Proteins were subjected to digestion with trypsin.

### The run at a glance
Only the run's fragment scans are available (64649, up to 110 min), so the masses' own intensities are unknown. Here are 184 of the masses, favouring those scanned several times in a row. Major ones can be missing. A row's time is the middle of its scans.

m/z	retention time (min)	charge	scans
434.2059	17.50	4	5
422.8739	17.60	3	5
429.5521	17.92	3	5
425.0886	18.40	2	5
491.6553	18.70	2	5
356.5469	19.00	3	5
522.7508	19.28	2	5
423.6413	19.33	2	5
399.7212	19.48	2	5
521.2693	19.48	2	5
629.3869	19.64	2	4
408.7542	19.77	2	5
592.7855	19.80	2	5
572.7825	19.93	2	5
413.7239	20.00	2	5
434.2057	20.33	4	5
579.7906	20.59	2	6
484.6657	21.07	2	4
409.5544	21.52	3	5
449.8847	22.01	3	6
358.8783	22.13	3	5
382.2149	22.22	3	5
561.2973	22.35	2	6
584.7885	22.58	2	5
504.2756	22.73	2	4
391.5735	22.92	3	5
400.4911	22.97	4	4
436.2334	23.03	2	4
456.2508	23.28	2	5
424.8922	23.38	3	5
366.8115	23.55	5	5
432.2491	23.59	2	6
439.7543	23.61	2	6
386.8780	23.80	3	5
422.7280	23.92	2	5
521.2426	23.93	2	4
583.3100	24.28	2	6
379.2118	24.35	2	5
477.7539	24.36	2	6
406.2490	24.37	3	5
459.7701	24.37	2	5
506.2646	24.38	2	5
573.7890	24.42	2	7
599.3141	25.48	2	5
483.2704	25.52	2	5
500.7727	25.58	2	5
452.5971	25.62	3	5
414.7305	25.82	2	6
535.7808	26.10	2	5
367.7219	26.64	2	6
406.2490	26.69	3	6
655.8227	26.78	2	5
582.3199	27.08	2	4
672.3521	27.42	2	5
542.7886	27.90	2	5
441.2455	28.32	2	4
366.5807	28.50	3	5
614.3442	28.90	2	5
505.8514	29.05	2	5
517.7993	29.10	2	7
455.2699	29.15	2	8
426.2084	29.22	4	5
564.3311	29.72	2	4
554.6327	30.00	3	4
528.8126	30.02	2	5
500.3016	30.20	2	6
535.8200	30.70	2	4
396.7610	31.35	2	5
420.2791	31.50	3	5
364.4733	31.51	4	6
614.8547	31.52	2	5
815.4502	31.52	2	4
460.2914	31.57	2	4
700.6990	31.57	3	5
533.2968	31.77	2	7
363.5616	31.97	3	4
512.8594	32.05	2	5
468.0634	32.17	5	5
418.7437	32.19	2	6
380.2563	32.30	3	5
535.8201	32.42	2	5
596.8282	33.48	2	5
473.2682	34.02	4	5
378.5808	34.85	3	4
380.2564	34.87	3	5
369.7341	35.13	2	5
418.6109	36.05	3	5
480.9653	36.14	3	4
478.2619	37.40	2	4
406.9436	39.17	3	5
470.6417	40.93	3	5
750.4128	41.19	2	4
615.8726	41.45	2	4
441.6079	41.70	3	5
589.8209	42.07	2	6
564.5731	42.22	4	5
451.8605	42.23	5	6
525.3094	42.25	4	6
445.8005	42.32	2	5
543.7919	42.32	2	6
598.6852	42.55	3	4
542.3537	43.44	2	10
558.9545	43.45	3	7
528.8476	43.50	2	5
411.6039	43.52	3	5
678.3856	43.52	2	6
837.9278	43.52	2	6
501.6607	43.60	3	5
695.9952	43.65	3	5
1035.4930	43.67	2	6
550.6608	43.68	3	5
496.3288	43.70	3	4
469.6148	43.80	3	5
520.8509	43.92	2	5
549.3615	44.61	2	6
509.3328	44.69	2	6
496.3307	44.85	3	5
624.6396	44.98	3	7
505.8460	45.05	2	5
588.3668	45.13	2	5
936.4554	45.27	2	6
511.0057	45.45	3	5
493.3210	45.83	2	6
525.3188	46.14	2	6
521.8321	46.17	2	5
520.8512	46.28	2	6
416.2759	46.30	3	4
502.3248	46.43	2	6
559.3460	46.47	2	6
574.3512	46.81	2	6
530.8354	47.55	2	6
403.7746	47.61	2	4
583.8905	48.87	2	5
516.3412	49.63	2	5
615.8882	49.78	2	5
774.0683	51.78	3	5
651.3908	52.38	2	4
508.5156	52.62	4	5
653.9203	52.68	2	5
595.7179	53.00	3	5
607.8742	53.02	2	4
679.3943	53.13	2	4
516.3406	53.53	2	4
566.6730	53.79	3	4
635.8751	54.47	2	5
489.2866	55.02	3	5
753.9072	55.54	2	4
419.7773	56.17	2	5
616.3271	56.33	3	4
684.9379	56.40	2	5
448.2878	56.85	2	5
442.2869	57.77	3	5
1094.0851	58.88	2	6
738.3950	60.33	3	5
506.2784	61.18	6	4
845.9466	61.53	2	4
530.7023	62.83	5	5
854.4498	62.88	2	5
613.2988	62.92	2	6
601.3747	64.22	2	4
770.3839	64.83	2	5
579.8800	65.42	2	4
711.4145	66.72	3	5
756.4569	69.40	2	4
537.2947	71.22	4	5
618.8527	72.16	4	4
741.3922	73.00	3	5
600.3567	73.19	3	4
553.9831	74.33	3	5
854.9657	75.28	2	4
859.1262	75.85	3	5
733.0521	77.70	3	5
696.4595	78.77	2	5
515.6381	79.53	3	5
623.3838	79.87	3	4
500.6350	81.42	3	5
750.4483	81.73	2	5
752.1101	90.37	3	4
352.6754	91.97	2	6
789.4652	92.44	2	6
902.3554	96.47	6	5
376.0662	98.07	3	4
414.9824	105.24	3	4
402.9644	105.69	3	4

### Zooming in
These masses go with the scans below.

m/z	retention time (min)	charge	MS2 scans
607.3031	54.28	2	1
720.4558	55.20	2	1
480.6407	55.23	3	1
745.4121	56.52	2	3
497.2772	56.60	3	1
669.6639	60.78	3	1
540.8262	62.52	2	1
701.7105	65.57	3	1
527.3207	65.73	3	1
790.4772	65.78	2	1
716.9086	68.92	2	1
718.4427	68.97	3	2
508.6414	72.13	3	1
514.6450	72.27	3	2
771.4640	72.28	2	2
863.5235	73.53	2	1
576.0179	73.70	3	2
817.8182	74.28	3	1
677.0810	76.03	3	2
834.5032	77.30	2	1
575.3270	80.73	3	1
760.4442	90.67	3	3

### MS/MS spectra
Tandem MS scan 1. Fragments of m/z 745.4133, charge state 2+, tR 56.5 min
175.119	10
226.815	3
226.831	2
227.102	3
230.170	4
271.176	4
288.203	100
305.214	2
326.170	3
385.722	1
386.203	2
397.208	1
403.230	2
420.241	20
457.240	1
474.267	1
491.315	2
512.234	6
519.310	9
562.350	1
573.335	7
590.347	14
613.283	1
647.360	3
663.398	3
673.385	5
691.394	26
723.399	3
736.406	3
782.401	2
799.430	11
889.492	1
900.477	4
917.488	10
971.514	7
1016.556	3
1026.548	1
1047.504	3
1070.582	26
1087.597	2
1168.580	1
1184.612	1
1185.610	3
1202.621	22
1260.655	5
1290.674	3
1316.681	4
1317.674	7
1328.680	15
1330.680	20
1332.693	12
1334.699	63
Proposed peptide: (tmtpro)-DVATPEVADIR (prob. 99%)
Peaks accounted for:
175.119	10 y1+
226.815	3 ?
226.831	2 ?
227.102	3 internal PE
230.170	4 ?
271.176	4 y2-NH3+
288.203	100 y2+
305.214	2 intact tag
326.170	3 internal PEV
385.722	1 ?
386.203	2 y3-NH3+
397.208	1 internal PEVA
403.230	2 y3+
420.241	20 b1+
457.240	1 y4-NH3+
474.267	1 y4+
491.315	2 a2+
512.234	6 internal PEVAD
519.310	9 b2+
562.350	1 a3+
573.335	7 y5+
590.347	14 b3+
613.283	1 ?
647.360	3 ?
663.398	3 a4+
673.385	5 b4-H2O+
691.394	26 b4+
723.399	3 ?
736.406	3 prec-H2O++
782.401	2 y7-NH3+
799.430	11 y7+
889.492	1 a6+
900.477	4 y8+
917.488	10 b6+
971.514	7 y9+
1016.556	3 b7+
1026.548	1 ?
1047.504	3 ?
1070.582	26 y10+
1087.597	2 b8+
1168.580	1 ?
1184.612	1 b9-H2O+
1185.610	3 ?
1202.621	22 b9+
1260.655	5 ?
1290.674	3 ?
1316.681	4 ?
1317.674	7 ?
1328.680	15 ?
1330.680	20 ?
1332.693	12 ?
1334.699	63 ?

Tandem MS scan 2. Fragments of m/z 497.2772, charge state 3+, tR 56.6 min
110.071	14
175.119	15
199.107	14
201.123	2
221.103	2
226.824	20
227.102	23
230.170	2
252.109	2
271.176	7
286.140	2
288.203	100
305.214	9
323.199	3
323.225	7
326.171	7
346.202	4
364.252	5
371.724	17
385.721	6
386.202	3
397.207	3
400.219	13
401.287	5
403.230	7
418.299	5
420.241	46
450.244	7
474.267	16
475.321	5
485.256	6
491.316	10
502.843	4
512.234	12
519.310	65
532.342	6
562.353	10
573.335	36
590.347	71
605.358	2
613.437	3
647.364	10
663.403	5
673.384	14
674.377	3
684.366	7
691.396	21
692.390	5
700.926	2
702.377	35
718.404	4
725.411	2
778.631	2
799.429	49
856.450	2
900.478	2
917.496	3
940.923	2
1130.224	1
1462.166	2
The same neutral mass as scan 1, at another charge and at about the same time. Shared peaks include scan 1's b6+, y1+, y2+, y3+, y4+, y5+, y7+ and y8+.
Proposed peptide: (tmtpro)-DVATPEVADIR (prob. 99%)
Peaks accounted for:
110.071	14 ?
175.119	15 y1+
199.107	14 internal TP
201.123	2 ?
221.103	2 ?
226.824	20 ?
227.102	23 internal PE
230.170	2 ?
252.109	2 ?
271.176	7 y2-NH3+
286.140	2 internal VAD
288.203	100 y2+
305.214	9 intact tag
323.199	3 ?
323.225	7 ?
326.171	7 internal PEV
346.202	4 ?
364.252	5 ?
371.724	17 ?
385.721	6 ?
386.202	3 y3-NH3+
397.207	3 internal PEVA
400.219	13 y7++
401.287	5 ?
403.230	7 y3+
418.299	5 ?
420.241	46 b1+
450.244	7 ?
474.267	16 y4+
475.321	5 ?
485.256	6 ?
491.316	10 a2+
502.843	4 ?
512.234	12 internal PEVAD
519.310	65 b2+
532.342	6 ?
562.353	10 a3+
573.335	36 y5+
590.347	71 b3+
605.358	2 ?
613.437	3 ?
647.364	10 ?
663.403	5 a4+
673.384	14 b4-H2O+
674.377	3 ?
684.366	7 y6-H2O+
691.396	21 b4+
692.390	5 ?
700.926	2 ?
702.377	35 y6+
718.404	4 ?
725.411	2 ?
778.631	2 ?
799.429	49 y7+
856.450	2 ?
900.478	2 y8+
917.496	3 b6+
940.923	2 ?
1130.224	1 ?
1462.166	2 ?

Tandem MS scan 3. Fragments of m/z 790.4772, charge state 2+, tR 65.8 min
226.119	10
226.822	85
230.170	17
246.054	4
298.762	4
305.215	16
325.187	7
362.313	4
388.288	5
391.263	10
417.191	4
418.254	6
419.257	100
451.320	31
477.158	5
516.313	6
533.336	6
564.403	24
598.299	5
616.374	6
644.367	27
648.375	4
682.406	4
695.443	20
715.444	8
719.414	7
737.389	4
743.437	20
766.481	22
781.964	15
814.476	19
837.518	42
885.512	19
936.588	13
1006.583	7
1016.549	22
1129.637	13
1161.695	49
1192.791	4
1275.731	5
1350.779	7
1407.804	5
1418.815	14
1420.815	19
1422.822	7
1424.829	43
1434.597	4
Proposed peptide: (tmtpro)-NPQVAAMLK(tmtpro) (prob. 99%)
Peaks accounted for:
226.119	10 internal PQ
226.822	85 ?
230.170	17 ?
246.054	4 ?
298.762	4 ?
305.215	16 intact tag
325.187	7 internal PQV
362.313	4 ?
388.288	5 ?
391.263	10 a1+
417.191	4 ?
418.254	6 ?
419.257	100 b1+
451.320	31 y1+
477.158	5 ?
516.313	6 b2+
533.336	6 ?
564.403	24 y2+
598.299	5 internal PQVAAM
616.374	6 a3+
644.367	27 b3+
648.375	4 ?
682.406	4 ?
695.443	20 y3+
715.444	8 a4+
719.414	7 ?
737.389	4 ?
743.437	20 b4+
766.481	22 y4+
781.964	15 prec-NH3++
814.476	19 b5+
837.518	42 y5+
885.512	19 b6+
936.588	13 y6+
1006.583	7 ?
1016.549	22 b7+
1129.637	13 b8+
1161.695	49 y8+
1192.791	4 ?
1275.731	5 ?
1350.779	7 ?
1407.804	5 ?
1418.815	14 ?
1420.815	19 ?
1422.822	7 ?
1424.829	43 ?
1434.597	4 ?

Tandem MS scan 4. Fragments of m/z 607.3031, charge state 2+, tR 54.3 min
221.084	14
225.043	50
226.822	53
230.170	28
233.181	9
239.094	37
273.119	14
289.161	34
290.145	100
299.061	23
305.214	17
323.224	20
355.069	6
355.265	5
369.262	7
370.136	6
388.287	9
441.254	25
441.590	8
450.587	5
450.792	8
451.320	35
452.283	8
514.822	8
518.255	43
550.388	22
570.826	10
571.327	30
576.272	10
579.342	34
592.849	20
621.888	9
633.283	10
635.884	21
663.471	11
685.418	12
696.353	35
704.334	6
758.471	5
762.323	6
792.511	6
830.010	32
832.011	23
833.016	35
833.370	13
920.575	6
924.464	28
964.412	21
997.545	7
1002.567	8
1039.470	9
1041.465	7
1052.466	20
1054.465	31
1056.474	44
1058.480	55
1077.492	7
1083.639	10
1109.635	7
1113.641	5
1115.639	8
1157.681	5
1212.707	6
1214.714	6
Proposed peptide: (tmtpro)-FEDLDDR (prob. 99%)
Peaks accounted for:
221.084	14 ?
225.043	50 ?
226.822	53 ?
230.170	28 ?
233.181	9 ?
239.094	37 ?
273.119	14 y2-NH3+
289.161	34 ?
290.145	100 y2+
299.061	23 ?
305.214	17 intact tag
323.224	20 ?
355.069	6 ?
355.265	5 ?
369.262	7 ?
370.136	6 ?
388.287	9 ?
441.254	25 ?
441.590	8 ?
450.587	5 ?
450.792	8 ?
451.320	35 ?
452.283	8 b1+
514.822	8 ?
518.255	43 y4+
550.388	22 ?
570.826	10 ?
571.327	30 ?
576.272	10 ?
579.342	34 ?
592.849	20 ?
621.888	9 ?
633.283	10 y5+
635.884	21 ?
663.471	11 ?
685.418	12 ?
696.353	35 b3+
704.334	6 ?
758.471	5 ?
762.323	6 y6+
792.511	6 ?
830.010	32 ?
832.011	23 ?
833.016	35 ?
833.370	13 ?
920.575	6 ?
924.464	28 b5+
964.412	21 ?
997.545	7 ?
1002.567	8 ?
1039.470	9 ?
1041.465	7 ?
1052.466	20 ?
1054.465	31 ?
1056.474	44 ?
1058.480	55 ?
1077.492	7 ?
1083.639	10 ?
1109.635	7 ?
1113.641	5 ?
1115.639	8 ?
1157.681	5 ?
1212.707	6 ?
1214.714	6 ?
Likely also present: (tmtpro)-K(tmtpro)YQEIVK(tmtpro), charge 3, m/z 607.39; its peaks: y1+ 451.32 | y2+ 550.39 | y3+ 663.47 | y4+ 792.51 | y5+ 920.58 | y6+ 1083.64 | b4+ 1157.68

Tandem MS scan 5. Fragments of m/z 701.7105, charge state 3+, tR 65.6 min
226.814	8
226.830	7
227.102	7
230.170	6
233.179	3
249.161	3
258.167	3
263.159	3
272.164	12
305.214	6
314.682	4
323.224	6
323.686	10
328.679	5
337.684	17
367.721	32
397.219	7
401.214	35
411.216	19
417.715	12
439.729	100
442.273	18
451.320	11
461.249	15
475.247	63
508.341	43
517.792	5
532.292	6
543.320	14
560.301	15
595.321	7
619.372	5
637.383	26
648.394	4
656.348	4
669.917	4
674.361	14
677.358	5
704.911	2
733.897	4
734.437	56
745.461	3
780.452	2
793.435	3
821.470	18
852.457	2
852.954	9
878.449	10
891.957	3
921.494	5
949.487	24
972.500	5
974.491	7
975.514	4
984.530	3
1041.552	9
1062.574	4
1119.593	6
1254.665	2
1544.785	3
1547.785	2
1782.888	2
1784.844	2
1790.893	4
Proposed peptide: (tmtpro)-HTMFGAIGYSPEGK(tmtpro) (prob. 99%)
Peaks accounted for:
226.814	8 ?
226.830	7 ?
227.102	7 internal PE
230.170	6 ?
233.179	3 ?
249.161	3 ?
258.167	3 ?
263.159	3 b2-H2O++
272.164	12 b2++
305.214	6 intact tag
314.682	4 ?
323.224	6 ?
323.686	10 ?
328.679	5 b3-H2O++
337.684	17 b3++
367.721	32 y4++
397.219	7 ?
401.214	35 ?
411.216	19 b4++
417.715	12 ?
439.729	100 b5++
442.273	18 b1+
451.320	11 y1+
461.249	15 ?
475.247	63 b6++
508.341	43 y2+
517.792	5 ?
532.292	6 ?
543.320	14 b2+
560.301	15 b8++
595.321	7 ?
619.372	5 y3-H2O+
637.383	26 y3+
648.394	4 ?
656.348	4 b3-H2O+
669.917	4 ?
674.361	14 b3+
677.358	5 ?
704.911	2 ?
733.897	4 ?
734.437	56 y4+
745.461	3 ?
780.452	2 ?
793.435	3 ?
821.470	18 y5+
852.457	2 ?
852.954	9 ?
878.449	10 b5+
891.957	3 ?
921.494	5 a6+
949.487	24 b6+
972.500	5 ?
974.491	7 ?
975.514	4 ?
984.530	3 y6+
1041.552	9 y7+
1062.574	4 b7+
1119.593	6 b8+
1254.665	2 ?
1544.785	3 ?
1547.785	2 ?
1782.888	2 ?
1784.844	2 ?
1790.893	4 ?

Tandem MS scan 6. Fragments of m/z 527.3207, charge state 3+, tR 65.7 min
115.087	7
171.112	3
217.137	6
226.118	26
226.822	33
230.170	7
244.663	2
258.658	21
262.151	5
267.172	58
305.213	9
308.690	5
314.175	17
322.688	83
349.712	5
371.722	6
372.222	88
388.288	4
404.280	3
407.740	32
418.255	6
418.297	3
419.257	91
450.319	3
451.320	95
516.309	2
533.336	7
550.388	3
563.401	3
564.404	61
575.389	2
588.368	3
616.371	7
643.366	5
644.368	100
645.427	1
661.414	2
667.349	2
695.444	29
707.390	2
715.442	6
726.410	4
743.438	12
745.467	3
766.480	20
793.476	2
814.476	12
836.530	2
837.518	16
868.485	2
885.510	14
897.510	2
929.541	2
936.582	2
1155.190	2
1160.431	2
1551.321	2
The same neutral mass as scan 3, at another charge and at about the same time. Recurring here: scan 3's b5+, b6+, y1+, y2+, y3+, y4+, y5+ and y6+.
Proposed peptide: (tmtpro)-NPQVAAMLK(tmtpro) (prob. 99%)
Peaks accounted for:
115.087	7 ?
171.112	3 internal VA
217.137	6 ?
226.118	26 internal PQ
226.822	33 ?
230.170	7 ?
244.663	2 ?
258.658	21 ?
262.151	5 ?
267.172	58 ?
305.213	9 intact tag
308.690	5 ?
314.175	17 ?
322.688	83 ?
349.712	5 ?
371.722	6 ?
372.222	88 ?
388.288	4 ?
404.280	3 ?
407.740	32 ?
418.255	6 ?
418.297	3 ?
419.257	91 b1+
450.319	3 ?
451.320	95 y1+
516.309	2 b2+
533.336	7 ?
550.388	3 ?
563.401	3 ?
564.404	61 y2+
575.389	2 ?
588.368	3 ?
616.371	7 a3+
643.366	5 ?
644.368	100 b3+
645.427	1 ?
661.414	2 ?
667.349	2 ?
695.444	29 y3+
707.390	2 ?
715.442	6 a4+
726.410	4 b4-NH3+
743.438	12 b4+
745.467	3 ?
766.480	20 y4+
793.476	2 ?
814.476	12 b5+
836.530	2 ?
837.518	16 y5+
868.485	2 b6-NH3+
885.510	14 b6+
897.510	2 ?
929.541	2 ?
936.582	2 y6+
1155.190	2 ?
1160.431	2 ?
1551.321	2 ?

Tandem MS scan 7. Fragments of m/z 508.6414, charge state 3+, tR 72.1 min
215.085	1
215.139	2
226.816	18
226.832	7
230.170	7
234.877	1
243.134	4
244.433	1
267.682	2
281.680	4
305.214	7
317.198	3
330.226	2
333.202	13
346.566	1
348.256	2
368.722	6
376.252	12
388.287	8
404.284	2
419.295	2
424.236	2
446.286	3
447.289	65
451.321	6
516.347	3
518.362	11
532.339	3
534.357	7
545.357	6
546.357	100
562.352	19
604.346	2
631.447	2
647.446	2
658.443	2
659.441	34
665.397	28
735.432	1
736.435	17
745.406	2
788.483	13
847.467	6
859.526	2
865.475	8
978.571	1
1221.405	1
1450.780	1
Proposed peptide: (tmtpro)-AAVIEAMT(-h2o)K(tmtpro) (prob. 90%)
Peaks accounted for:
215.085	1 internal MT(-h2o)
215.139	2 internal IE-CO
226.816	18 ?
226.832	7 ?
230.170	7 ?
234.877	1 ?
243.134	4 internal IE
244.433	1 ?
267.682	2 y2++
281.680	4 ?
305.214	7 intact tag
317.198	3 ?
330.226	2 ?
333.202	13 y3++
346.566	1 ?
348.256	2 a1+
368.722	6 y4++
376.252	12 b1+
388.287	8 ?
404.284	2 ?
419.295	2 a2+
424.236	2 y5-H2O++
446.286	3 ?
447.289	65 b2+
451.321	6 y1+
516.347	3 y2-H2O+
518.362	11 a3+
532.339	3 ?
534.357	7 y2+
545.357	6 ?
546.357	100 b3+
562.352	19 ?
604.346	2 ?
631.447	2 a4+
647.446	2 ?
658.443	2 ?
659.441	34 b4+
665.397	28 y3+
735.432	1 ?
736.435	17 y4+
745.406	2 ?
788.483	13 b5+
847.467	6 y5-H2O+
859.526	2 b6+
865.475	8 y5+
978.571	1 ?
1221.405	1 ?
1450.780	1 ?

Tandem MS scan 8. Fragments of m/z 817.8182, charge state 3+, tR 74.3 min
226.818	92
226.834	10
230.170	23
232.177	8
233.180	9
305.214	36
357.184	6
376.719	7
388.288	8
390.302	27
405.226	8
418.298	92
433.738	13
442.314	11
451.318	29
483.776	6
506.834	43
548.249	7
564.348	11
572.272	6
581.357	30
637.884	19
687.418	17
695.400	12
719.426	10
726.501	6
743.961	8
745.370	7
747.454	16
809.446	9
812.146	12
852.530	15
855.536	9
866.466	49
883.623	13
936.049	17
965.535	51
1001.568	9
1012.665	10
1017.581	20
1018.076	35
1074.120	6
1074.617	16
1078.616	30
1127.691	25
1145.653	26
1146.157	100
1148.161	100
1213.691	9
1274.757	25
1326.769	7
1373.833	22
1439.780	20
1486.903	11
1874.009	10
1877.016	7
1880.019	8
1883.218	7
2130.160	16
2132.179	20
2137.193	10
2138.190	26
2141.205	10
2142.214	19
Proposed peptide: (tmtpro)-IYGGGGGVIVFDEK(tmtpro)K(tmtpro) (prob. 99%)
Peaks accounted for:
226.818	92 ?
226.834	10 ?
230.170	23 ?
232.177	8 ?
233.180	9 ?
305.214	36 intact tag
357.184	6 ?
376.719	7 ?
388.288	8 ?
390.302	27 a1+
405.226	8 ?
418.298	92 b1+
433.738	13 ?
442.314	11 y2++
451.318	29 y1+
483.776	6 ?
506.834	43 y3++
548.249	7 ?
564.348	11 y4++
572.272	6 ?
581.357	30 b2+
637.884	19 y5++
687.418	17 y6++
695.400	12 b4+
719.426	10 ?
726.501	6 ?
743.961	8 y7++
745.370	7 ?
747.454	16 ?
809.446	9 b6+
812.146	12 prec-NH3+++
852.530	15 ?
855.536	9 ?
866.466	49 b7+
883.623	13 y2+
936.049	17 y13++
965.535	51 b8+
1001.568	9 ?
1012.665	10 y3+
1017.581	20 y14++
1018.076	35 y14++ isotope
1074.120	6 ?
1074.617	16 ?
1078.616	30 b9+
1127.691	25 y4+
1145.653	26 ?
1146.157	100 ?
1148.161	100 ?
1213.691	9 ?
1274.757	25 y5+
1326.769	7 ?
1373.833	22 y6+
1439.780	20 b12+
1486.903	11 y7+
1874.009	10 ?
1877.016	7 ?
1880.019	8 ?
1883.218	7 ?
2130.160	16 ?
2132.179	20 ?
2137.193	10 ?
2138.190	26 ?
2141.205	10 ?
2142.214	19 ?

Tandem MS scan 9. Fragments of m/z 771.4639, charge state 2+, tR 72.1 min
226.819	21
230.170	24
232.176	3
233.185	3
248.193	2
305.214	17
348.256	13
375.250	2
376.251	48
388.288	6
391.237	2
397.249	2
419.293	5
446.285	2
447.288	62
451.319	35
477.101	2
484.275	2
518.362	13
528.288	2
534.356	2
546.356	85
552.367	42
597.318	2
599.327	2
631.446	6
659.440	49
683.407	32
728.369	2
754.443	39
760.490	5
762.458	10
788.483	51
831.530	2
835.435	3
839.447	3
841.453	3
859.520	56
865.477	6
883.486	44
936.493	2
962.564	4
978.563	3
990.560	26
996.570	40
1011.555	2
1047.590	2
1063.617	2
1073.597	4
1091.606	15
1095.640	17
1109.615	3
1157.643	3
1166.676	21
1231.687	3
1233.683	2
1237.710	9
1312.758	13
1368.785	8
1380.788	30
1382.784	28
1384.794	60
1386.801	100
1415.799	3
Relative to scan 7, the neutral mass is about 18.01 Da heavier. Recurring here: scan 7's b1+, b2+, b3+, b4+, b5+, b6+ and y1+. Moved by the same mass: that scan's y2+ to 552.37, y3+ to 683.41, y4+ to 754.44, y5+ to 883.49.
Proposed peptide: (tmtpro)-AAVIEAMTK(tmtpro) (prob. 99%)
Peaks accounted for:
226.819	21 ?
230.170	24 ?
232.176	3 ?
233.185	3 ?
248.193	2 ?
305.214	17 intact tag
348.256	13 a1+
375.250	2 ?
376.251	48 b1+
388.288	6 ?
391.237	2 ?
397.249	2 ?
419.293	5 a2+
446.285	2 ?
447.288	62 b2+
451.319	35 y1+
477.101	2 ?
484.275	2 ?
518.362	13 a3+
528.288	2 ?
534.356	2 y2-H2O+
546.356	85 b3+
552.367	42 y2+
597.318	2 ?
599.327	2 ?
631.446	6 a4+
659.440	49 b4+
683.407	32 y3+
728.369	2 ?
754.443	39 y4+
760.490	5 a5+
762.458	10 prec-H2O++
788.483	51 b5+
831.530	2 a6+
835.435	3 ?
839.447	3 ?
841.453	3 ?
859.520	56 b6+
865.477	6 y5-H2O+
883.486	44 y5+
936.493	2 ?
962.564	4 a7+
978.563	3 y6-H2O+
990.560	26 b7+
996.570	40 y6+
1011.555	2 ?
1047.590	2 ?
1063.617	2 a8+
1073.597	4 b8-H2O+
1091.606	15 b8+
1095.640	17 y7+
1109.615	3 ?
1157.643	3 ?
1166.676	21 y8+
1231.687	3 ?
1233.683	2 ?
1237.710	9 ?
1312.758	13 ?
1368.785	8 ?
1380.788	30 ?
1382.784	28 ?
1384.794	60 ?
1386.801	100 ?
1415.799	3 ?

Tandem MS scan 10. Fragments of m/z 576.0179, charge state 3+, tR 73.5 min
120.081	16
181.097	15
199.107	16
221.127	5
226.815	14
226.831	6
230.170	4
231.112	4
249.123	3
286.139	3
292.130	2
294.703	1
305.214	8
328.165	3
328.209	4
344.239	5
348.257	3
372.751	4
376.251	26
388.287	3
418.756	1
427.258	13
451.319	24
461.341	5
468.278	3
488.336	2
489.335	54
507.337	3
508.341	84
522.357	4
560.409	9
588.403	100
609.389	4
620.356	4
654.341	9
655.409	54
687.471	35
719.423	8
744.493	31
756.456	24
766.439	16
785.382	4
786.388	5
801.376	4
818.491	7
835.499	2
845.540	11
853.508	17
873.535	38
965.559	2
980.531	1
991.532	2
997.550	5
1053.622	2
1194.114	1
Proposed peptide: (tmtpro)-ALVVGEPTFGK(tmtpro) (prob. 99%)
Peaks accounted for:
120.081	16 imm F
181.097	15 internal PT-H2O
199.107	16 internal PT
221.127	5 internal TF-CO
226.815	14 ?
226.831	6 ?
230.170	4 ?
231.112	4 internal TF-H2O
249.123	3 internal TF
286.139	3 internal VGE
292.130	2 ?
294.703	1 ?
305.214	8 intact tag
328.165	3 ?
328.209	4 y3++
344.239	5 ?
348.257	3 a1+
372.751	4 ?
376.251	26 b1+
388.287	3 ?
418.756	1 ?
427.258	13 y5++
451.319	24 y1+
461.341	5 a2+
468.278	3 ?
488.336	2 ?
489.335	54 b2+
507.337	3 ?
508.341	84 y2+
522.357	4 ?
560.409	9 a3+
588.403	100 b3+
609.389	4 ?
620.356	4 ?
654.341	9 ?
655.409	54 y3+
687.471	35 b4+
719.423	8 ?
744.493	31 b5+
756.456	24 y4+
766.439	16 ?
785.382	4 ?
786.388	5 ?
801.376	4 ?
818.491	7 ?
835.499	2 y5-H2O+
845.540	11 a6+
853.508	17 y5+
873.535	38 b6+
965.559	2 ?
980.531	1 ?
991.532	2 ?
997.550	5 ?
1053.622	2 b8-H2O+
1194.114	1 ?

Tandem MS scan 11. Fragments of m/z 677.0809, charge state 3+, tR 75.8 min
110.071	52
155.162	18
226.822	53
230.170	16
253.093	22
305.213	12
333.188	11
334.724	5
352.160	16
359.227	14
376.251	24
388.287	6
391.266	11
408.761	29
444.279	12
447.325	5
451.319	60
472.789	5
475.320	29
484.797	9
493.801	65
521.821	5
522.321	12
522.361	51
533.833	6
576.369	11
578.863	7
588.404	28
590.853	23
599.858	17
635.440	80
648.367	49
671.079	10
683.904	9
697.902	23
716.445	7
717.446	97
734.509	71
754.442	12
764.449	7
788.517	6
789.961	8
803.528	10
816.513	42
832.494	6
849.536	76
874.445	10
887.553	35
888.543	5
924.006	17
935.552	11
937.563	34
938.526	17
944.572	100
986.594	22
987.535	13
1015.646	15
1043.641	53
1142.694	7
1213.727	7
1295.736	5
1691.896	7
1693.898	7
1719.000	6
Proposed peptide: (tmtpro)-AVLEVAGVHN(deam)VLAK(tmtpro) (prob. 99%)
Peaks accounted for:
110.071	52 imm H
155.162	18 ?
226.822	53 ?
230.170	16 ?
253.093	22 internal HN(deam)
305.213	12 intact tag
333.188	11 ?
334.724	5 ?
352.160	16 internal VHN(deam)
359.227	14 ?
376.251	24 b1+
388.287	6 ?
391.266	11 ?
408.761	29 ?
444.279	12 ?
447.325	5 a2+
451.319	60 y1+
472.789	5 ?
475.320	29 b2+
484.797	9 ?
493.801	65 y6++
521.821	5 ?
522.321	12 ?
522.361	51 y2+
533.833	6 ?
576.369	11 ?
578.863	7 ?
588.404	28 b3+
590.853	23 b9++
599.858	17 ?
635.440	80 y3+
648.367	49 b10++
671.079	10 prec-H2O+++
683.904	9 ?
697.902	23 b11++
716.445	7 ?
717.446	97 b4+
734.509	71 y4+
754.442	12 b12++
764.449	7 ?
788.517	6 a5+
789.961	8 b13++
803.528	10 ?
816.513	42 b5+
832.494	6 ?
849.536	76 y5+
874.445	10 ?
887.553	35 b6+
888.543	5 ?
924.006	17 ?
935.552	11 ?
937.563	34 ?
938.526	17 ?
944.572	100 b7+
986.594	22 y6+
987.535	13 ?
1015.646	15 a8+
1043.641	53 b8+
1142.694	7 y8+
1213.727	7 y9+
1295.736	5 b10+
1691.896	7 ?
1693.898	7 ?
1719.000	6 ?

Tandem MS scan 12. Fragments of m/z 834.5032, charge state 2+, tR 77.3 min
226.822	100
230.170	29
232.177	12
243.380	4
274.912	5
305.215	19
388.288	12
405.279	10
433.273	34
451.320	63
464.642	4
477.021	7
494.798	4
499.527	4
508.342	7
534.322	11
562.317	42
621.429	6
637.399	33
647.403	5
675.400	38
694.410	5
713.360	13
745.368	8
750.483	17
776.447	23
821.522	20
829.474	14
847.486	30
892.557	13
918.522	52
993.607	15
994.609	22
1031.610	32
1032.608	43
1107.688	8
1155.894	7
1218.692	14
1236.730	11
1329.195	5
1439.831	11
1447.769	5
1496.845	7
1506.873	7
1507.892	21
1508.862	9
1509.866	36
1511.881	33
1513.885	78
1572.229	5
Proposed peptide: (tmtpro)-QEITAALWK(tmtpro) (prob. 99%)
Peaks accounted for:
226.822	100 ?
230.170	29 ?
232.177	12 ?
243.380	4 ?
274.912	5 ?
305.215	19 intact tag
388.288	12 ?
405.279	10 a1+
433.273	34 b1+
451.320	63 y1+
464.642	4 ?
477.021	7 ?
494.798	4 ?
499.527	4 ?
508.342	7 ?
534.322	11 a2+
562.317	42 b2+
621.429	6 ?
637.399	33 y2+
647.403	5 a3+
675.400	38 b3+
694.410	5 ?
713.360	13 ?
745.368	8 ?
750.483	17 y3+
776.447	23 b4+
821.522	20 y4+
829.474	14 b5-H2O+
847.486	30 b5+
892.557	13 y5+
918.522	52 b6+
993.607	15 y6+
994.609	22 ?
1031.610	32 b7+
1032.608	43 ?
1107.688	8 ?
1155.894	7 ?
1218.692	14 ?
1236.730	11 ?
1329.195	5 ?
1439.831	11 ?
1447.769	5 ?
1496.845	7 ?
1506.873	7 ?
1507.892	21 ?
1508.862	9 ?
1509.866	36 ?
1511.881	33 ?
1513.885	78 ?
1572.229	5 ?

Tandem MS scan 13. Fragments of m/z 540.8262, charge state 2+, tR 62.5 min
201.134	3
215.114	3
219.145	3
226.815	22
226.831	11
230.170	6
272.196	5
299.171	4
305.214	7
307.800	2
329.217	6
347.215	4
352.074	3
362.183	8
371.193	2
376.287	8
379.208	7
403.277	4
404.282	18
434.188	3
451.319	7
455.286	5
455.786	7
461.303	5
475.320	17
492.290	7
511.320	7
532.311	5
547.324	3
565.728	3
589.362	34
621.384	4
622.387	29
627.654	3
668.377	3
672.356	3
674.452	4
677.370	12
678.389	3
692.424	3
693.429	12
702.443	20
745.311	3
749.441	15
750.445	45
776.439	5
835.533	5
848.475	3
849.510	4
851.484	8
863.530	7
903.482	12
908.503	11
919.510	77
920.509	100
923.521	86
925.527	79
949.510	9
Proposed peptide: (tmtpro)-VGQIFGR (prob. 98%)
Peaks accounted for:
201.134	3 ?
215.114	3 y2-NH3+
219.145	3 ?
226.815	22 ?
226.831	11 ?
230.170	6 ?
272.196	5 ?
299.171	4 ?
305.214	7 intact tag
307.800	2 ?
329.217	6 ?
347.215	4 ?
352.074	3 ?
362.183	8 y3-NH3+
371.193	2 ?
376.287	8 a1+
379.208	7 y3+
403.277	4 ?
404.282	18 b1+
434.188	3 ?
451.319	7 ?
455.286	5 ?
455.786	7 ?
461.303	5 b2+
475.320	17 ?
492.290	7 y4+
511.320	7 ?
532.311	5 prec-NH3++
547.324	3 ?
565.728	3 ?
589.362	34 b3+
621.384	4 ?
622.387	29 ?
627.654	3 ?
668.377	3 ?
672.356	3 ?
674.452	4 a4+
677.370	12 y6+
678.389	3 ?
692.424	3 ?
693.429	12 ?
702.443	20 b4+
745.311	3 ?
749.441	15 ?
750.445	45 ?
776.439	5 ?
835.533	5 ?
848.475	3 ?
849.510	4 b5+
851.484	8 ?
863.530	7 ?
903.482	12 ?
908.503	11 ?
919.510	77 ?
920.509	100 ?
923.521	86 ?
925.527	79 ?
949.510	9 ?

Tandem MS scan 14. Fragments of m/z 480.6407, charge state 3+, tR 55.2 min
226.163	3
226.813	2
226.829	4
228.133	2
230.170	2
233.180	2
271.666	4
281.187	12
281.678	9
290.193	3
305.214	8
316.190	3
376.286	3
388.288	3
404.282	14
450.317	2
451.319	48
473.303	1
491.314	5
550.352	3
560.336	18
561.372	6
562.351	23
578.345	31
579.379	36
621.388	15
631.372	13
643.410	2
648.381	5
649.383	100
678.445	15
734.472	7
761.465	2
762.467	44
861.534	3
Proposed peptide: (tmtpro)-VSSAIVQK(tmtpro) (prob. 99%)
Peaks accounted for:
226.163	3 y1++
226.813	2 ?
226.829	4 ?
228.133	2 internal VQ
230.170	2 ?
233.180	2 ?
271.666	4 ?
281.187	12 ?
281.678	9 y2-NH3++
290.193	3 y2++
305.214	8 intact tag
316.190	3 ?
376.286	3 a1+
388.288	3 ?
404.282	14 b1+
450.317	2 ?
451.319	48 y1+
473.303	1 b2-H2O+
491.314	5 b2+
550.352	3 a3+
560.336	18 b3-H2O+
561.372	6 ?
562.351	23 y2-NH3+
578.345	31 b3+
579.379	36 y2+
621.388	15 a4+
631.372	13 b4-H2O+
643.410	2 ?
648.381	5 ?
649.383	100 b4+
678.445	15 y3+
734.472	7 a5+
761.465	2 ?
762.467	44 b5+
861.534	3 b6+

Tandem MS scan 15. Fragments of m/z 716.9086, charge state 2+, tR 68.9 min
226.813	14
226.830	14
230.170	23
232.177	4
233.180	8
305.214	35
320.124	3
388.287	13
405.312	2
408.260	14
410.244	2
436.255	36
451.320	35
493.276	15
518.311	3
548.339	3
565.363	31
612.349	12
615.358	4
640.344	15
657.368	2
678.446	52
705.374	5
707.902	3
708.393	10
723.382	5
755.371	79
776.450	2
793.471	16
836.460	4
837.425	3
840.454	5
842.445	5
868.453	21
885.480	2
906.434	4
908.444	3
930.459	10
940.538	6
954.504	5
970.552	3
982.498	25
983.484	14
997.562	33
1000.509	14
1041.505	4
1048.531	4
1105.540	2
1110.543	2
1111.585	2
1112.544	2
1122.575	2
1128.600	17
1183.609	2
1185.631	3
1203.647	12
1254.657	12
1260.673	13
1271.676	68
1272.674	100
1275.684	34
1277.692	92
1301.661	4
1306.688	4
Proposed peptide: (tmtpro)-MGFDLNK(tmtpro) (prob. 99%)
Peaks accounted for:
226.813	14 ?
226.830	14 ?
230.170	23 ?
232.177	4 ?
233.180	8 ?
305.214	35 intact tag
320.124	3 internal GFD
388.287	13 ?
405.312	2 ?
408.260	14 a1+
410.244	2 ?
436.255	36 b1+
451.320	35 y1+
493.276	15 b2+
518.311	3 ?
548.339	3 y2-NH3+
565.363	31 y2+
612.349	12 a3+
615.358	4 ?
640.344	15 b3+
657.368	2 ?
678.446	52 y3+
705.374	5 ?
707.902	3 prec-H2O++
708.393	10 prec-NH3++
723.382	5 ?
755.371	79 b4+
776.450	2 y4-NH3+
793.471	16 y4+
836.460	4 ?
837.425	3 ?
840.454	5 a5+
842.445	5 ?
868.453	21 b5+
885.480	2 ?
906.434	4 ?
908.444	3 ?
930.459	10 ?
940.538	6 y5+
954.504	5 a6+
970.552	3 ?
982.498	25 b6+
983.484	14 ?
997.562	33 y6+
1000.509	14 ?
1041.505	4 ?
1048.531	4 ?
1105.540	2 ?
1110.543	2 ?
1111.585	2 ?
1112.544	2 ?
1122.575	2 ?
1128.600	17 ?
1183.609	2 ?
1185.631	3 ?
1203.647	12 ?
1254.657	12 ?
1260.673	13 ?
1271.676	68 ?
1272.674	100 ?
1275.684	34 ?
1277.692	92 ?
1301.661	4 ?
1306.688	4 ?
Likely also present: (tmtpro)-DTTTIIDGVGEEAAIQGR, charge 3, m/z 717.38; its peaks: y6+ 615.36 | b4+ 723.38 | y9+ 930.46 | b10+ 1277.69

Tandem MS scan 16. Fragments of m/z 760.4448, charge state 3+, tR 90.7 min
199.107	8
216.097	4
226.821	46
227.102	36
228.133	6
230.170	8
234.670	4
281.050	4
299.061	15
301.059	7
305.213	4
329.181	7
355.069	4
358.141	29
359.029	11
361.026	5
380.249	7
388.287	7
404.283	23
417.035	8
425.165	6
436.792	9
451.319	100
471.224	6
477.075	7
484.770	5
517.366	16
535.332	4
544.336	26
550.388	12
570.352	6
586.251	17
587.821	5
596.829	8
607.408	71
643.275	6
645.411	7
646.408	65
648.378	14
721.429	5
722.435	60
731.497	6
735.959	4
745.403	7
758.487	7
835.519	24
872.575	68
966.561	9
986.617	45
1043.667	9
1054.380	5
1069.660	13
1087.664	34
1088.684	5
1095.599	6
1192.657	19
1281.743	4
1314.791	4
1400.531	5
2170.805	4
Proposed peptide: (tmtpro)-VLELINTPEMLN(deam)GVK(tmtpro) (prob. 99%)
Peaks accounted for:
199.107	8 internal TP
216.097	4 internal NT
226.821	46 ?
227.102	36 internal PE
228.133	6 internal IN
230.170	8 ?
234.670	4 ?
281.050	4 ?
299.061	15 ?
301.059	7 ?
305.213	4 intact tag
329.181	7 internal INT
355.069	4 ?
358.141	29 internal PEM
359.029	11 ?
361.026	5 ?
380.249	7 ?
388.287	7 ?
404.283	23 b1+
417.035	8 ?
425.165	6 ?
436.792	9 ?
451.319	100 y1+
471.224	6 internal PEML
477.075	7 ?
484.770	5 ?
517.366	16 b2+
535.332	4 ?
544.336	26 ?
550.388	12 y2+
570.352	6 ?
586.251	17 internal PEMLN(deam)
587.821	5 y8-H2O++
596.829	8 y8++
607.408	71 y3+
643.275	6 internal PEMLN(deam)G
645.411	7 ?
646.408	65 b3+
648.378	14 ?
721.429	5 ?
722.435	60 y4+
731.497	6 ?
735.959	4 ?
745.403	7 ?
758.487	7 ?
835.519	24 y5+
872.575	68 b5+
966.561	9 y6+
986.617	45 b6+
1043.667	9 ?
1054.380	5 ?
1069.660	13 b7-H2O+
1087.664	34 b7+
1088.684	5 ?
1095.599	6 y7+
1192.657	19 y8+
1281.743	4 ?
1314.791	4 ?
1400.531	5 ?
2170.805	4 ?

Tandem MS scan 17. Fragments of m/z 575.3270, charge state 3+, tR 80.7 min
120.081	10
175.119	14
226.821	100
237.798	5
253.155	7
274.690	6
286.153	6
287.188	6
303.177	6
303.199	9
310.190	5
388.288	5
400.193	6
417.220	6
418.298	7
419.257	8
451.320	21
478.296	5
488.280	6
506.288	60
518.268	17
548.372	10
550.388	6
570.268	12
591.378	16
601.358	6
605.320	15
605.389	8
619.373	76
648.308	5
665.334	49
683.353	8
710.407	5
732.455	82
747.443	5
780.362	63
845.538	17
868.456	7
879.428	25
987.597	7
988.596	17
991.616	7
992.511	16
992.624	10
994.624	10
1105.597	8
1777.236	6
Proposed peptide: (tmtpro)-NSILLVDFTNQR (prob. 99%)
Peaks accounted for:
120.081	10 imm F
175.119	14 y1+
226.821	100 ?
237.798	5 ?
253.155	7 ?
274.690	6 ?
286.153	6 y2-NH3+
287.188	6 ?
303.177	6 y2+
303.199	9 ?
310.190	5 ?
388.288	5 ?
400.193	6 y3-NH3+
417.220	6 y3+
418.298	7 ?
419.257	8 b1+
451.320	21 ?
478.296	5 a2+
488.280	6 b2-H2O+
506.288	60 b2+
518.268	17 y4+
548.372	10 ?
550.388	6 ?
570.268	12 ?
591.378	16 a3+
601.358	6 b3-H2O+
605.320	15 ?
605.389	8 ?
619.373	76 b3+
648.308	5 y5-NH3+
665.334	49 y5+
683.353	8 ?
710.407	5 ?
732.455	82 b4+
747.443	5 ?
780.362	63 y6+
845.538	17 b5+
868.456	7 ?
879.428	25 y7+
987.597	7 ?
988.596	17 ?
991.616	7 ?
992.511	16 y8+
992.624	10 ?
994.624	10 ?
1105.597	8 y9+
1777.236	6 ?

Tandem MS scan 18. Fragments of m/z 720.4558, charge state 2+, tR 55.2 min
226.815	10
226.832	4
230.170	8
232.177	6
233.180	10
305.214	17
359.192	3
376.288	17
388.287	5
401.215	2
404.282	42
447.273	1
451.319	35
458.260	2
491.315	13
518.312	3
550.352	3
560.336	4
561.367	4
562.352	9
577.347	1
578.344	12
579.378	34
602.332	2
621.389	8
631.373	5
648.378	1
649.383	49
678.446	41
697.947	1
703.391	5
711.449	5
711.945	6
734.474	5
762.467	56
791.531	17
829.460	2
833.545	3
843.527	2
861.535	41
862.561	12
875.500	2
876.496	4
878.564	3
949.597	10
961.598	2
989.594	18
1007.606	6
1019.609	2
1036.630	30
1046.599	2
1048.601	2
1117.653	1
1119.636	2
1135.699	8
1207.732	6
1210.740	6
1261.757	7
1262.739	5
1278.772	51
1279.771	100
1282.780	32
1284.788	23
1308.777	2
The same neutral mass as scan 14, at another charge and at about the same time. Recurring here: scan 14's b2+, b3+, b4+, b5+, b6+, y1+, y2+ and y3+.
Proposed peptide: (tmtpro)-VSSAIVQK(tmtpro) (prob. 99%)
Peaks accounted for:
226.815	10 ?
226.832	4 ?
230.170	8 ?
232.177	6 ?
233.180	10 ?
305.214	17 intact tag
359.192	3 internal SSAI
376.288	17 a1+
388.287	5 ?
401.215	2 ?
404.282	42 b1+
447.273	1 ?
451.319	35 y1+
458.260	2 ?
491.315	13 b2+
518.312	3 ?
550.352	3 a3+
560.336	4 b3-H2O+
561.367	4 y2-H2O+
562.352	9 y2-NH3+
577.347	1 ?
578.344	12 b3+
579.378	34 y2+
602.332	2 ?
621.389	8 a4+
631.373	5 b4-H2O+
648.378	1 ?
649.383	49 b4+
678.446	41 y3+
697.947	1 ?
703.391	5 ?
711.449	5 prec-H2O++
711.945	6 prec-NH3++
734.474	5 a5+
762.467	56 b5+
791.531	17 y4+
829.460	2 ?
833.545	3 a6+
843.527	2 b6-H2O+
861.535	41 b6+
862.561	12 y5+
875.500	2 ?
876.496	4 ?
878.564	3 ?
949.597	10 y6+
961.598	2 a7+
989.594	18 b7+
1007.606	6 ?
1019.609	2 y7-NH3+
1036.630	30 y7+
1046.599	2 ?
1048.601	2 ?
1117.653	1 ?
1119.636	2 ?
1135.699	8 ?
1207.732	6 ?
1210.740	6 ?
1261.757	7 ?
1262.739	5 ?
1278.772	51 ?
1279.771	100 ?
1282.780	32 ?
1284.788	23 ?
1308.777	2 ?

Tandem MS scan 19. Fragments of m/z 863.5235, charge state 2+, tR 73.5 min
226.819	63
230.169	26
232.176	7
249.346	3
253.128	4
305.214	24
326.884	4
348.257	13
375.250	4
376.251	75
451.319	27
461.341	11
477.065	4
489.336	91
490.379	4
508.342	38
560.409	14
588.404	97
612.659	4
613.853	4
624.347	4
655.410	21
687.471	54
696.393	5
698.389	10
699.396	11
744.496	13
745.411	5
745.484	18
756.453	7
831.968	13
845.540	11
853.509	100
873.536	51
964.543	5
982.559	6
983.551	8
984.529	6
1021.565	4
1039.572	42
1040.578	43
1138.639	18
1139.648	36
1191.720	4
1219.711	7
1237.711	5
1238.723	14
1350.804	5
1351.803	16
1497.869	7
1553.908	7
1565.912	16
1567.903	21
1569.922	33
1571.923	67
The same neutral mass as scan 10, in a different charge state and at about the same time. Recurring here: scan 10's b4+, b5+, b6+, y1+, y2+, y3+, y4+ and y5+.
Proposed peptide: (tmtpro)-ALVVGEPTFGK(tmtpro) (prob. 99%)
Peaks accounted for:
226.819	63 ?
230.169	26 ?
232.176	7 ?
249.346	3 ?
253.128	4 ?
305.214	24 intact tag
326.884	4 ?
348.257	13 a1+
375.250	4 ?
376.251	75 b1+
451.319	27 y1+
461.341	11 a2+
477.065	4 ?
489.336	91 b2+
490.379	4 ?
508.342	38 y2+
560.409	14 a3+
588.404	97 b3+
612.659	4 ?
613.853	4 ?
624.347	4 ?
655.410	21 y3+
687.471	54 b4+
696.393	5 ?
698.389	10 ?
699.396	11 ?
744.496	13 b5+
745.411	5 ?
745.484	18 ?
756.453	7 y4+
831.968	13 ?
845.540	11 a6+
853.509	100 y5+
873.536	51 b6+
964.543	5 y6-H2O+
982.559	6 y6+
983.551	8 ?
984.529	6 ?
1021.565	4 y7-H2O+
1039.572	42 y7+
1040.578	43 y7+ isotope
1138.639	18 y8+
1139.648	36 ?
1191.720	4 ?
1219.711	7 y9-H2O+
1237.711	5 y9+
1238.723	14 ?
1350.804	5 y10+
1351.803	16 ?
1497.869	7 ?
1553.908	7 ?
1565.912	16 ?
1567.903	21 ?
1569.922	33 ?
1571.923	67 ?

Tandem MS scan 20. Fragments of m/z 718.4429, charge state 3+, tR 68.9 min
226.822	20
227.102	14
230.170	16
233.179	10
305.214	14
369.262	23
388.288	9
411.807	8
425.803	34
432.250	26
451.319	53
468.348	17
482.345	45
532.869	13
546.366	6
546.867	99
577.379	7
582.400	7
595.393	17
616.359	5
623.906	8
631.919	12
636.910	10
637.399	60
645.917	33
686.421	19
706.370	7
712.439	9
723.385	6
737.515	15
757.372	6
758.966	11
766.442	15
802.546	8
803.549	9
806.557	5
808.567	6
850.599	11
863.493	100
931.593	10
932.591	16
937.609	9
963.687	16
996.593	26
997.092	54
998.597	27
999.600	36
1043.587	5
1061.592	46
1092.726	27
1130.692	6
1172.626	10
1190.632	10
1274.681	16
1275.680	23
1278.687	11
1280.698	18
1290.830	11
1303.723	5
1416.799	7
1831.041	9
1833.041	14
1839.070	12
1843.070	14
Proposed peptide: (tmtpro)-K(tmtpro)LIEPTPEWK(tmtpro) (prob. 99%)
Peaks accounted for:
226.822	20 ?
227.102	14 internal EP
230.170	16 ?
233.179	10 ?
305.214	14 intact tag
369.262	23 b1++
388.288	9 ?
411.807	8 ?
425.803	34 b2++
432.250	26 y4++
451.319	53 y1+
468.348	17 ?
482.345	45 b3++
532.869	13 ?
546.366	6 ?
546.867	99 b4++
577.379	7 ?
582.400	7 ?
595.393	17 b5++
616.359	5 ?
623.906	8 ?
631.919	12 ?
636.910	10 b6-H2O++
637.399	60 y2+
645.917	33 b6++
686.421	19 ?
706.370	7 ?
712.439	9 prec-H2O+++
723.385	6 ?
737.515	15 b1+
757.372	6 ?
758.966	11 b8++
766.442	15 y3+
802.546	8 ?
803.549	9 ?
806.557	5 ?
808.567	6 ?
850.599	11 b2+
863.493	100 y4+
931.593	10 ?
932.591	16 ?
937.609	9 ?
963.687	16 b3+
996.593	26 ?
997.092	54 ?
998.597	27 ?
999.600	36 ?
1043.587	5 y6-H2O+
1061.592	46 y6+
1092.726	27 b4+
1130.692	6 ?
1172.626	10 y7-H2O+
1190.632	10 y7+
1274.681	16 ?
1275.680	23 ?
1278.687	11 ?
1280.698	18 ?
1290.830	11 b6+
1303.723	5 y8+
1416.799	7 y9+
1831.041	9 ?
1833.041	14 ?
1839.070	12 ?
1843.070	14 ?

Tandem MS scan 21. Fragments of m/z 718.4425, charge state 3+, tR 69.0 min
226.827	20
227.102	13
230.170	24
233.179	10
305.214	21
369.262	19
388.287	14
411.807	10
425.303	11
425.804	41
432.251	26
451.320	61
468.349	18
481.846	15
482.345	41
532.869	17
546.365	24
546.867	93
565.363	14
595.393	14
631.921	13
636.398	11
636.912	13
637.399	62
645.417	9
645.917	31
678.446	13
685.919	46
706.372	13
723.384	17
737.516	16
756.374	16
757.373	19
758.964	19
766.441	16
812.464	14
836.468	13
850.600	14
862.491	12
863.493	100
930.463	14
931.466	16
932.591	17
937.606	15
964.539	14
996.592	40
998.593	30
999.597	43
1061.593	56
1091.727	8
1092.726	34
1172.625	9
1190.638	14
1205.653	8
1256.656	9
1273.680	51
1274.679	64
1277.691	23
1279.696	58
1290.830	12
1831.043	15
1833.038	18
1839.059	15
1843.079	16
The same precursor as scan 20 and at about the same time. Recurring here: that scan's b8++, y1+, y2+, y3+, y4+, y4++, y6+ and y7+.
Proposed peptide: (tmtpro)-K(tmtpro)LIEPTPEWK(tmtpro) (prob. 99%)
Peaks accounted for:
226.827	20 ?
227.102	13 internal EP
230.170	24 ?
233.179	10 ?
305.214	21 intact tag
369.262	19 b1++
388.287	14 ?
411.807	10 ?
425.303	11 ?
425.804	41 b2++
432.251	26 y4++
451.320	61 y1+
468.349	18 ?
481.846	15 ?
482.345	41 b3++
532.869	17 ?
546.365	24 ?
546.867	93 b4++
565.363	14 ?
595.393	14 b5++
631.921	13 ?
636.398	11 ?
636.912	13 b6-H2O++
637.399	62 y2+
645.417	9 ?
645.917	31 b6++
678.446	13 ?
685.919	46 ?
706.372	13 ?
723.384	17 ?
737.516	16 b1+
756.374	16 ?
757.373	19 ?
758.964	19 b8++
766.441	16 y3+
812.464	14 ?
836.468	13 ?
850.600	14 b2+
862.491	12 ?
863.493	100 y4+
930.463	14 ?
931.466	16 ?
932.591	17 ?
937.606	15 ?
964.539	14 y5+
996.592	40 ?
998.593	30 ?
999.597	43 ?
1061.593	56 y6+
1091.727	8 ?
1092.726	34 b4+
1172.625	9 y7-H2O+
1190.638	14 y7+
1205.653	8 ?
1256.656	9 ?
1273.680	51 ?
1274.679	64 ?
1277.691	23 ?
1279.696	58 ?
1290.830	12 b6+
1831.043	15 ?
1833.038	18 ?
1839.059	15 ?
1843.079	16 ?
Likely also present: (tmtpro)-DTTTIIDGVGEEAAIQGR, charge 3, m/z 717.38; its peaks: b4+ 723.38 | b5+ 836.47 | y9+ 930.46 | b10+ 1277.69

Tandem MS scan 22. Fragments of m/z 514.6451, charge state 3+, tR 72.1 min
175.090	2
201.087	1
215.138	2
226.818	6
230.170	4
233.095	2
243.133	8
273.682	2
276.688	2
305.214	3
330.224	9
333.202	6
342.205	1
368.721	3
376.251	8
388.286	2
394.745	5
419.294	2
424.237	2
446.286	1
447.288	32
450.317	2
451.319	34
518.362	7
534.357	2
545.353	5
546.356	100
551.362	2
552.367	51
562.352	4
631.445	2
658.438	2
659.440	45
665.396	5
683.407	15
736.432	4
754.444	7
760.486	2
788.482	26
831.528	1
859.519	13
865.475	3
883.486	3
Same neutral mass as scan 9, in a different charge state and at about the same time. The peaks in common include that scan's b4+, b5+, b6+, y1+, y2+, y3+, y4+ and y5+.
Proposed peptide: (tmtpro)-AAVIEAMTK(tmtpro) (prob. 99%)
Peaks accounted for:
175.090	2 ?
201.087	1 internal EA
215.138	2 internal IE-CO
226.818	6 ?
230.170	4 ?
233.095	2 internal MT
243.133	8 internal IE
273.682	2 ?
276.688	2 y2++
305.214	3 intact tag
330.224	9 ?
333.202	6 y3-H2O++
342.205	1 y3++
368.721	3 y4-H2O++
376.251	8 b1+
388.286	2 ?
394.745	5 ?
419.294	2 a2+
424.237	2 ?
446.286	1 ?
447.288	32 b2+
450.317	2 ?
451.319	34 y1+
518.362	7 a3+
534.357	2 y2-H2O+
545.353	5 ?
546.356	100 b3+
551.362	2 ?
552.367	51 y2+
562.352	4 ?
631.445	2 a4+
658.438	2 ?
659.440	45 b4+
665.396	5 y3-H2O+
683.407	15 y3+
736.432	4 y4-H2O+
754.444	7 y4+
760.486	2 a5+
788.482	26 b5+
831.528	1 a6+
859.519	13 b6+
865.475	3 y5-H2O+
883.486	3 y5+

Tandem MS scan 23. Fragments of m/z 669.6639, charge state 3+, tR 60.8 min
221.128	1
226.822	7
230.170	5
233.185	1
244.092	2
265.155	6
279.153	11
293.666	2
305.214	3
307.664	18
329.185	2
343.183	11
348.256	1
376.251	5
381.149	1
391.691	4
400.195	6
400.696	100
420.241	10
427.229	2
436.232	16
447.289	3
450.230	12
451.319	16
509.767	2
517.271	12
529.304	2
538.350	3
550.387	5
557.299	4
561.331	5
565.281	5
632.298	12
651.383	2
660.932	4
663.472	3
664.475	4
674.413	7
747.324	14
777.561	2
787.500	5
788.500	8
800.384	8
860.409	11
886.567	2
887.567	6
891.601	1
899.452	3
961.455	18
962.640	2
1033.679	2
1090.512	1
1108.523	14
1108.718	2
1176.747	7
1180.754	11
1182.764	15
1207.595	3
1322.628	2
Proposed peptide: (tmtpro)-DHGADVFTLDDVNER (prob. 99%)
Peaks accounted for:
221.128	1 ?
226.822	7 ?
230.170	5 ?
233.185	1 ?
244.092	2 internal NE
265.155	6 ?
279.153	11 b2++
293.666	2 ?
305.214	3 intact tag
307.664	18 b3++
329.185	2 ?
343.183	11 b4++
348.256	1 ?
376.251	5 ?
381.149	1 internal HGAD
391.691	4 b5-H2O++
400.195	6 y3-H2O+
400.696	100 b5++
420.241	10 b1+
427.229	2 ?
436.232	16 ?
447.289	3 ?
450.230	12 b6++
451.319	16 ?
509.767	2 ?
517.271	12 y4+
529.304	2 a2+
538.350	3 ?
550.387	5 ?
557.299	4 b2+
561.331	5 ?
565.281	5 b8-H2O++
632.298	12 y5+
651.383	2 ?
660.932	4 ?
663.472	3 ?
664.475	4 ?
674.413	7 ?
747.324	14 y6+
777.561	2 ?
787.500	5 ?
788.500	8 ?
800.384	8 b5+
860.409	11 y7+
886.567	2 ?
887.567	6 ?
891.601	1 ?
899.452	3 b6+
961.455	18 y8+
962.640	2 ?
1033.679	2 ?
1090.512	1 y9-H2O+
1108.523	14 y9+
1108.718	2 ?
1176.747	7 ?
1180.754	11 ?
1182.764	15 ?
1207.595	3 y10+
1322.628	2 y11+
Likely also present: (tmtpro)-AANIIVK(tmtpro), charge 2, m/z 668.94; its peaks: b2+ 447.29 | y1+ 451.32 | y2+ 550.39 | b3+ 561.33 | y3+ 663.47 | b4+ 674.41 | b5+ 787.50 | b6+ 886.57

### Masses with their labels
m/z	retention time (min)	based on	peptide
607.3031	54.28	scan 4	(tmtpro)-FEDLDDR
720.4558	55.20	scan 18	(tmtpro)-VSSAIVQK(tmtpro)
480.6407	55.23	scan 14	(tmtpro)-VSSAIVQK(tmtpro)
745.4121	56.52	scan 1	(tmtpro)-DVATPEVADIR
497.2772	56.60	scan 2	(tmtpro)-DVATPEVADIR
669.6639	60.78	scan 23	(tmtpro)-DHGADVFTLDDVNER
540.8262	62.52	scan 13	(tmtpro)-VGQIFGR
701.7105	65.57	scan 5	(tmtpro)-HTMFGAIGYSPEGK(tmtpro)
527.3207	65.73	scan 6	(tmtpro)-NPQVAAMLK(tmtpro)
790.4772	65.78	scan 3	(tmtpro)-NPQVAAMLK(tmtpro)
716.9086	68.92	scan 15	(tmtpro)-MGFDLNK(tmtpro)
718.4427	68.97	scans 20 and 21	(tmtpro)-K(tmtpro)LIEPTPEWK(tmtpro)
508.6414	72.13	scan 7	(tmtpro)-AAVIEAMT(-h2o)K(tmtpro)
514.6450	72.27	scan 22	(tmtpro)-AAVIEAMTK(tmtpro)
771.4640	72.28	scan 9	(tmtpro)-AAVIEAMTK(tmtpro)
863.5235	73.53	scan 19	(tmtpro)-ALVVGEPTFGK(tmtpro)
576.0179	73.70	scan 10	(tmtpro)-ALVVGEPTFGK(tmtpro)
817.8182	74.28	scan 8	(tmtpro)-IYGGGGGVIVFDEK(tmtpro)K(tmtpro)
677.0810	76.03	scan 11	(tmtpro)-AVLEVAGVHN(deam)VLAK(tmtpro)
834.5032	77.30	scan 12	(tmtpro)-QEITAALWK(tmtpro)
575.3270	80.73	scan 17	(tmtpro)-NSILLVDFTNQR
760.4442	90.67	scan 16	(tmtpro)-VLELINTPEMLN(deam)GVK(tmtpro)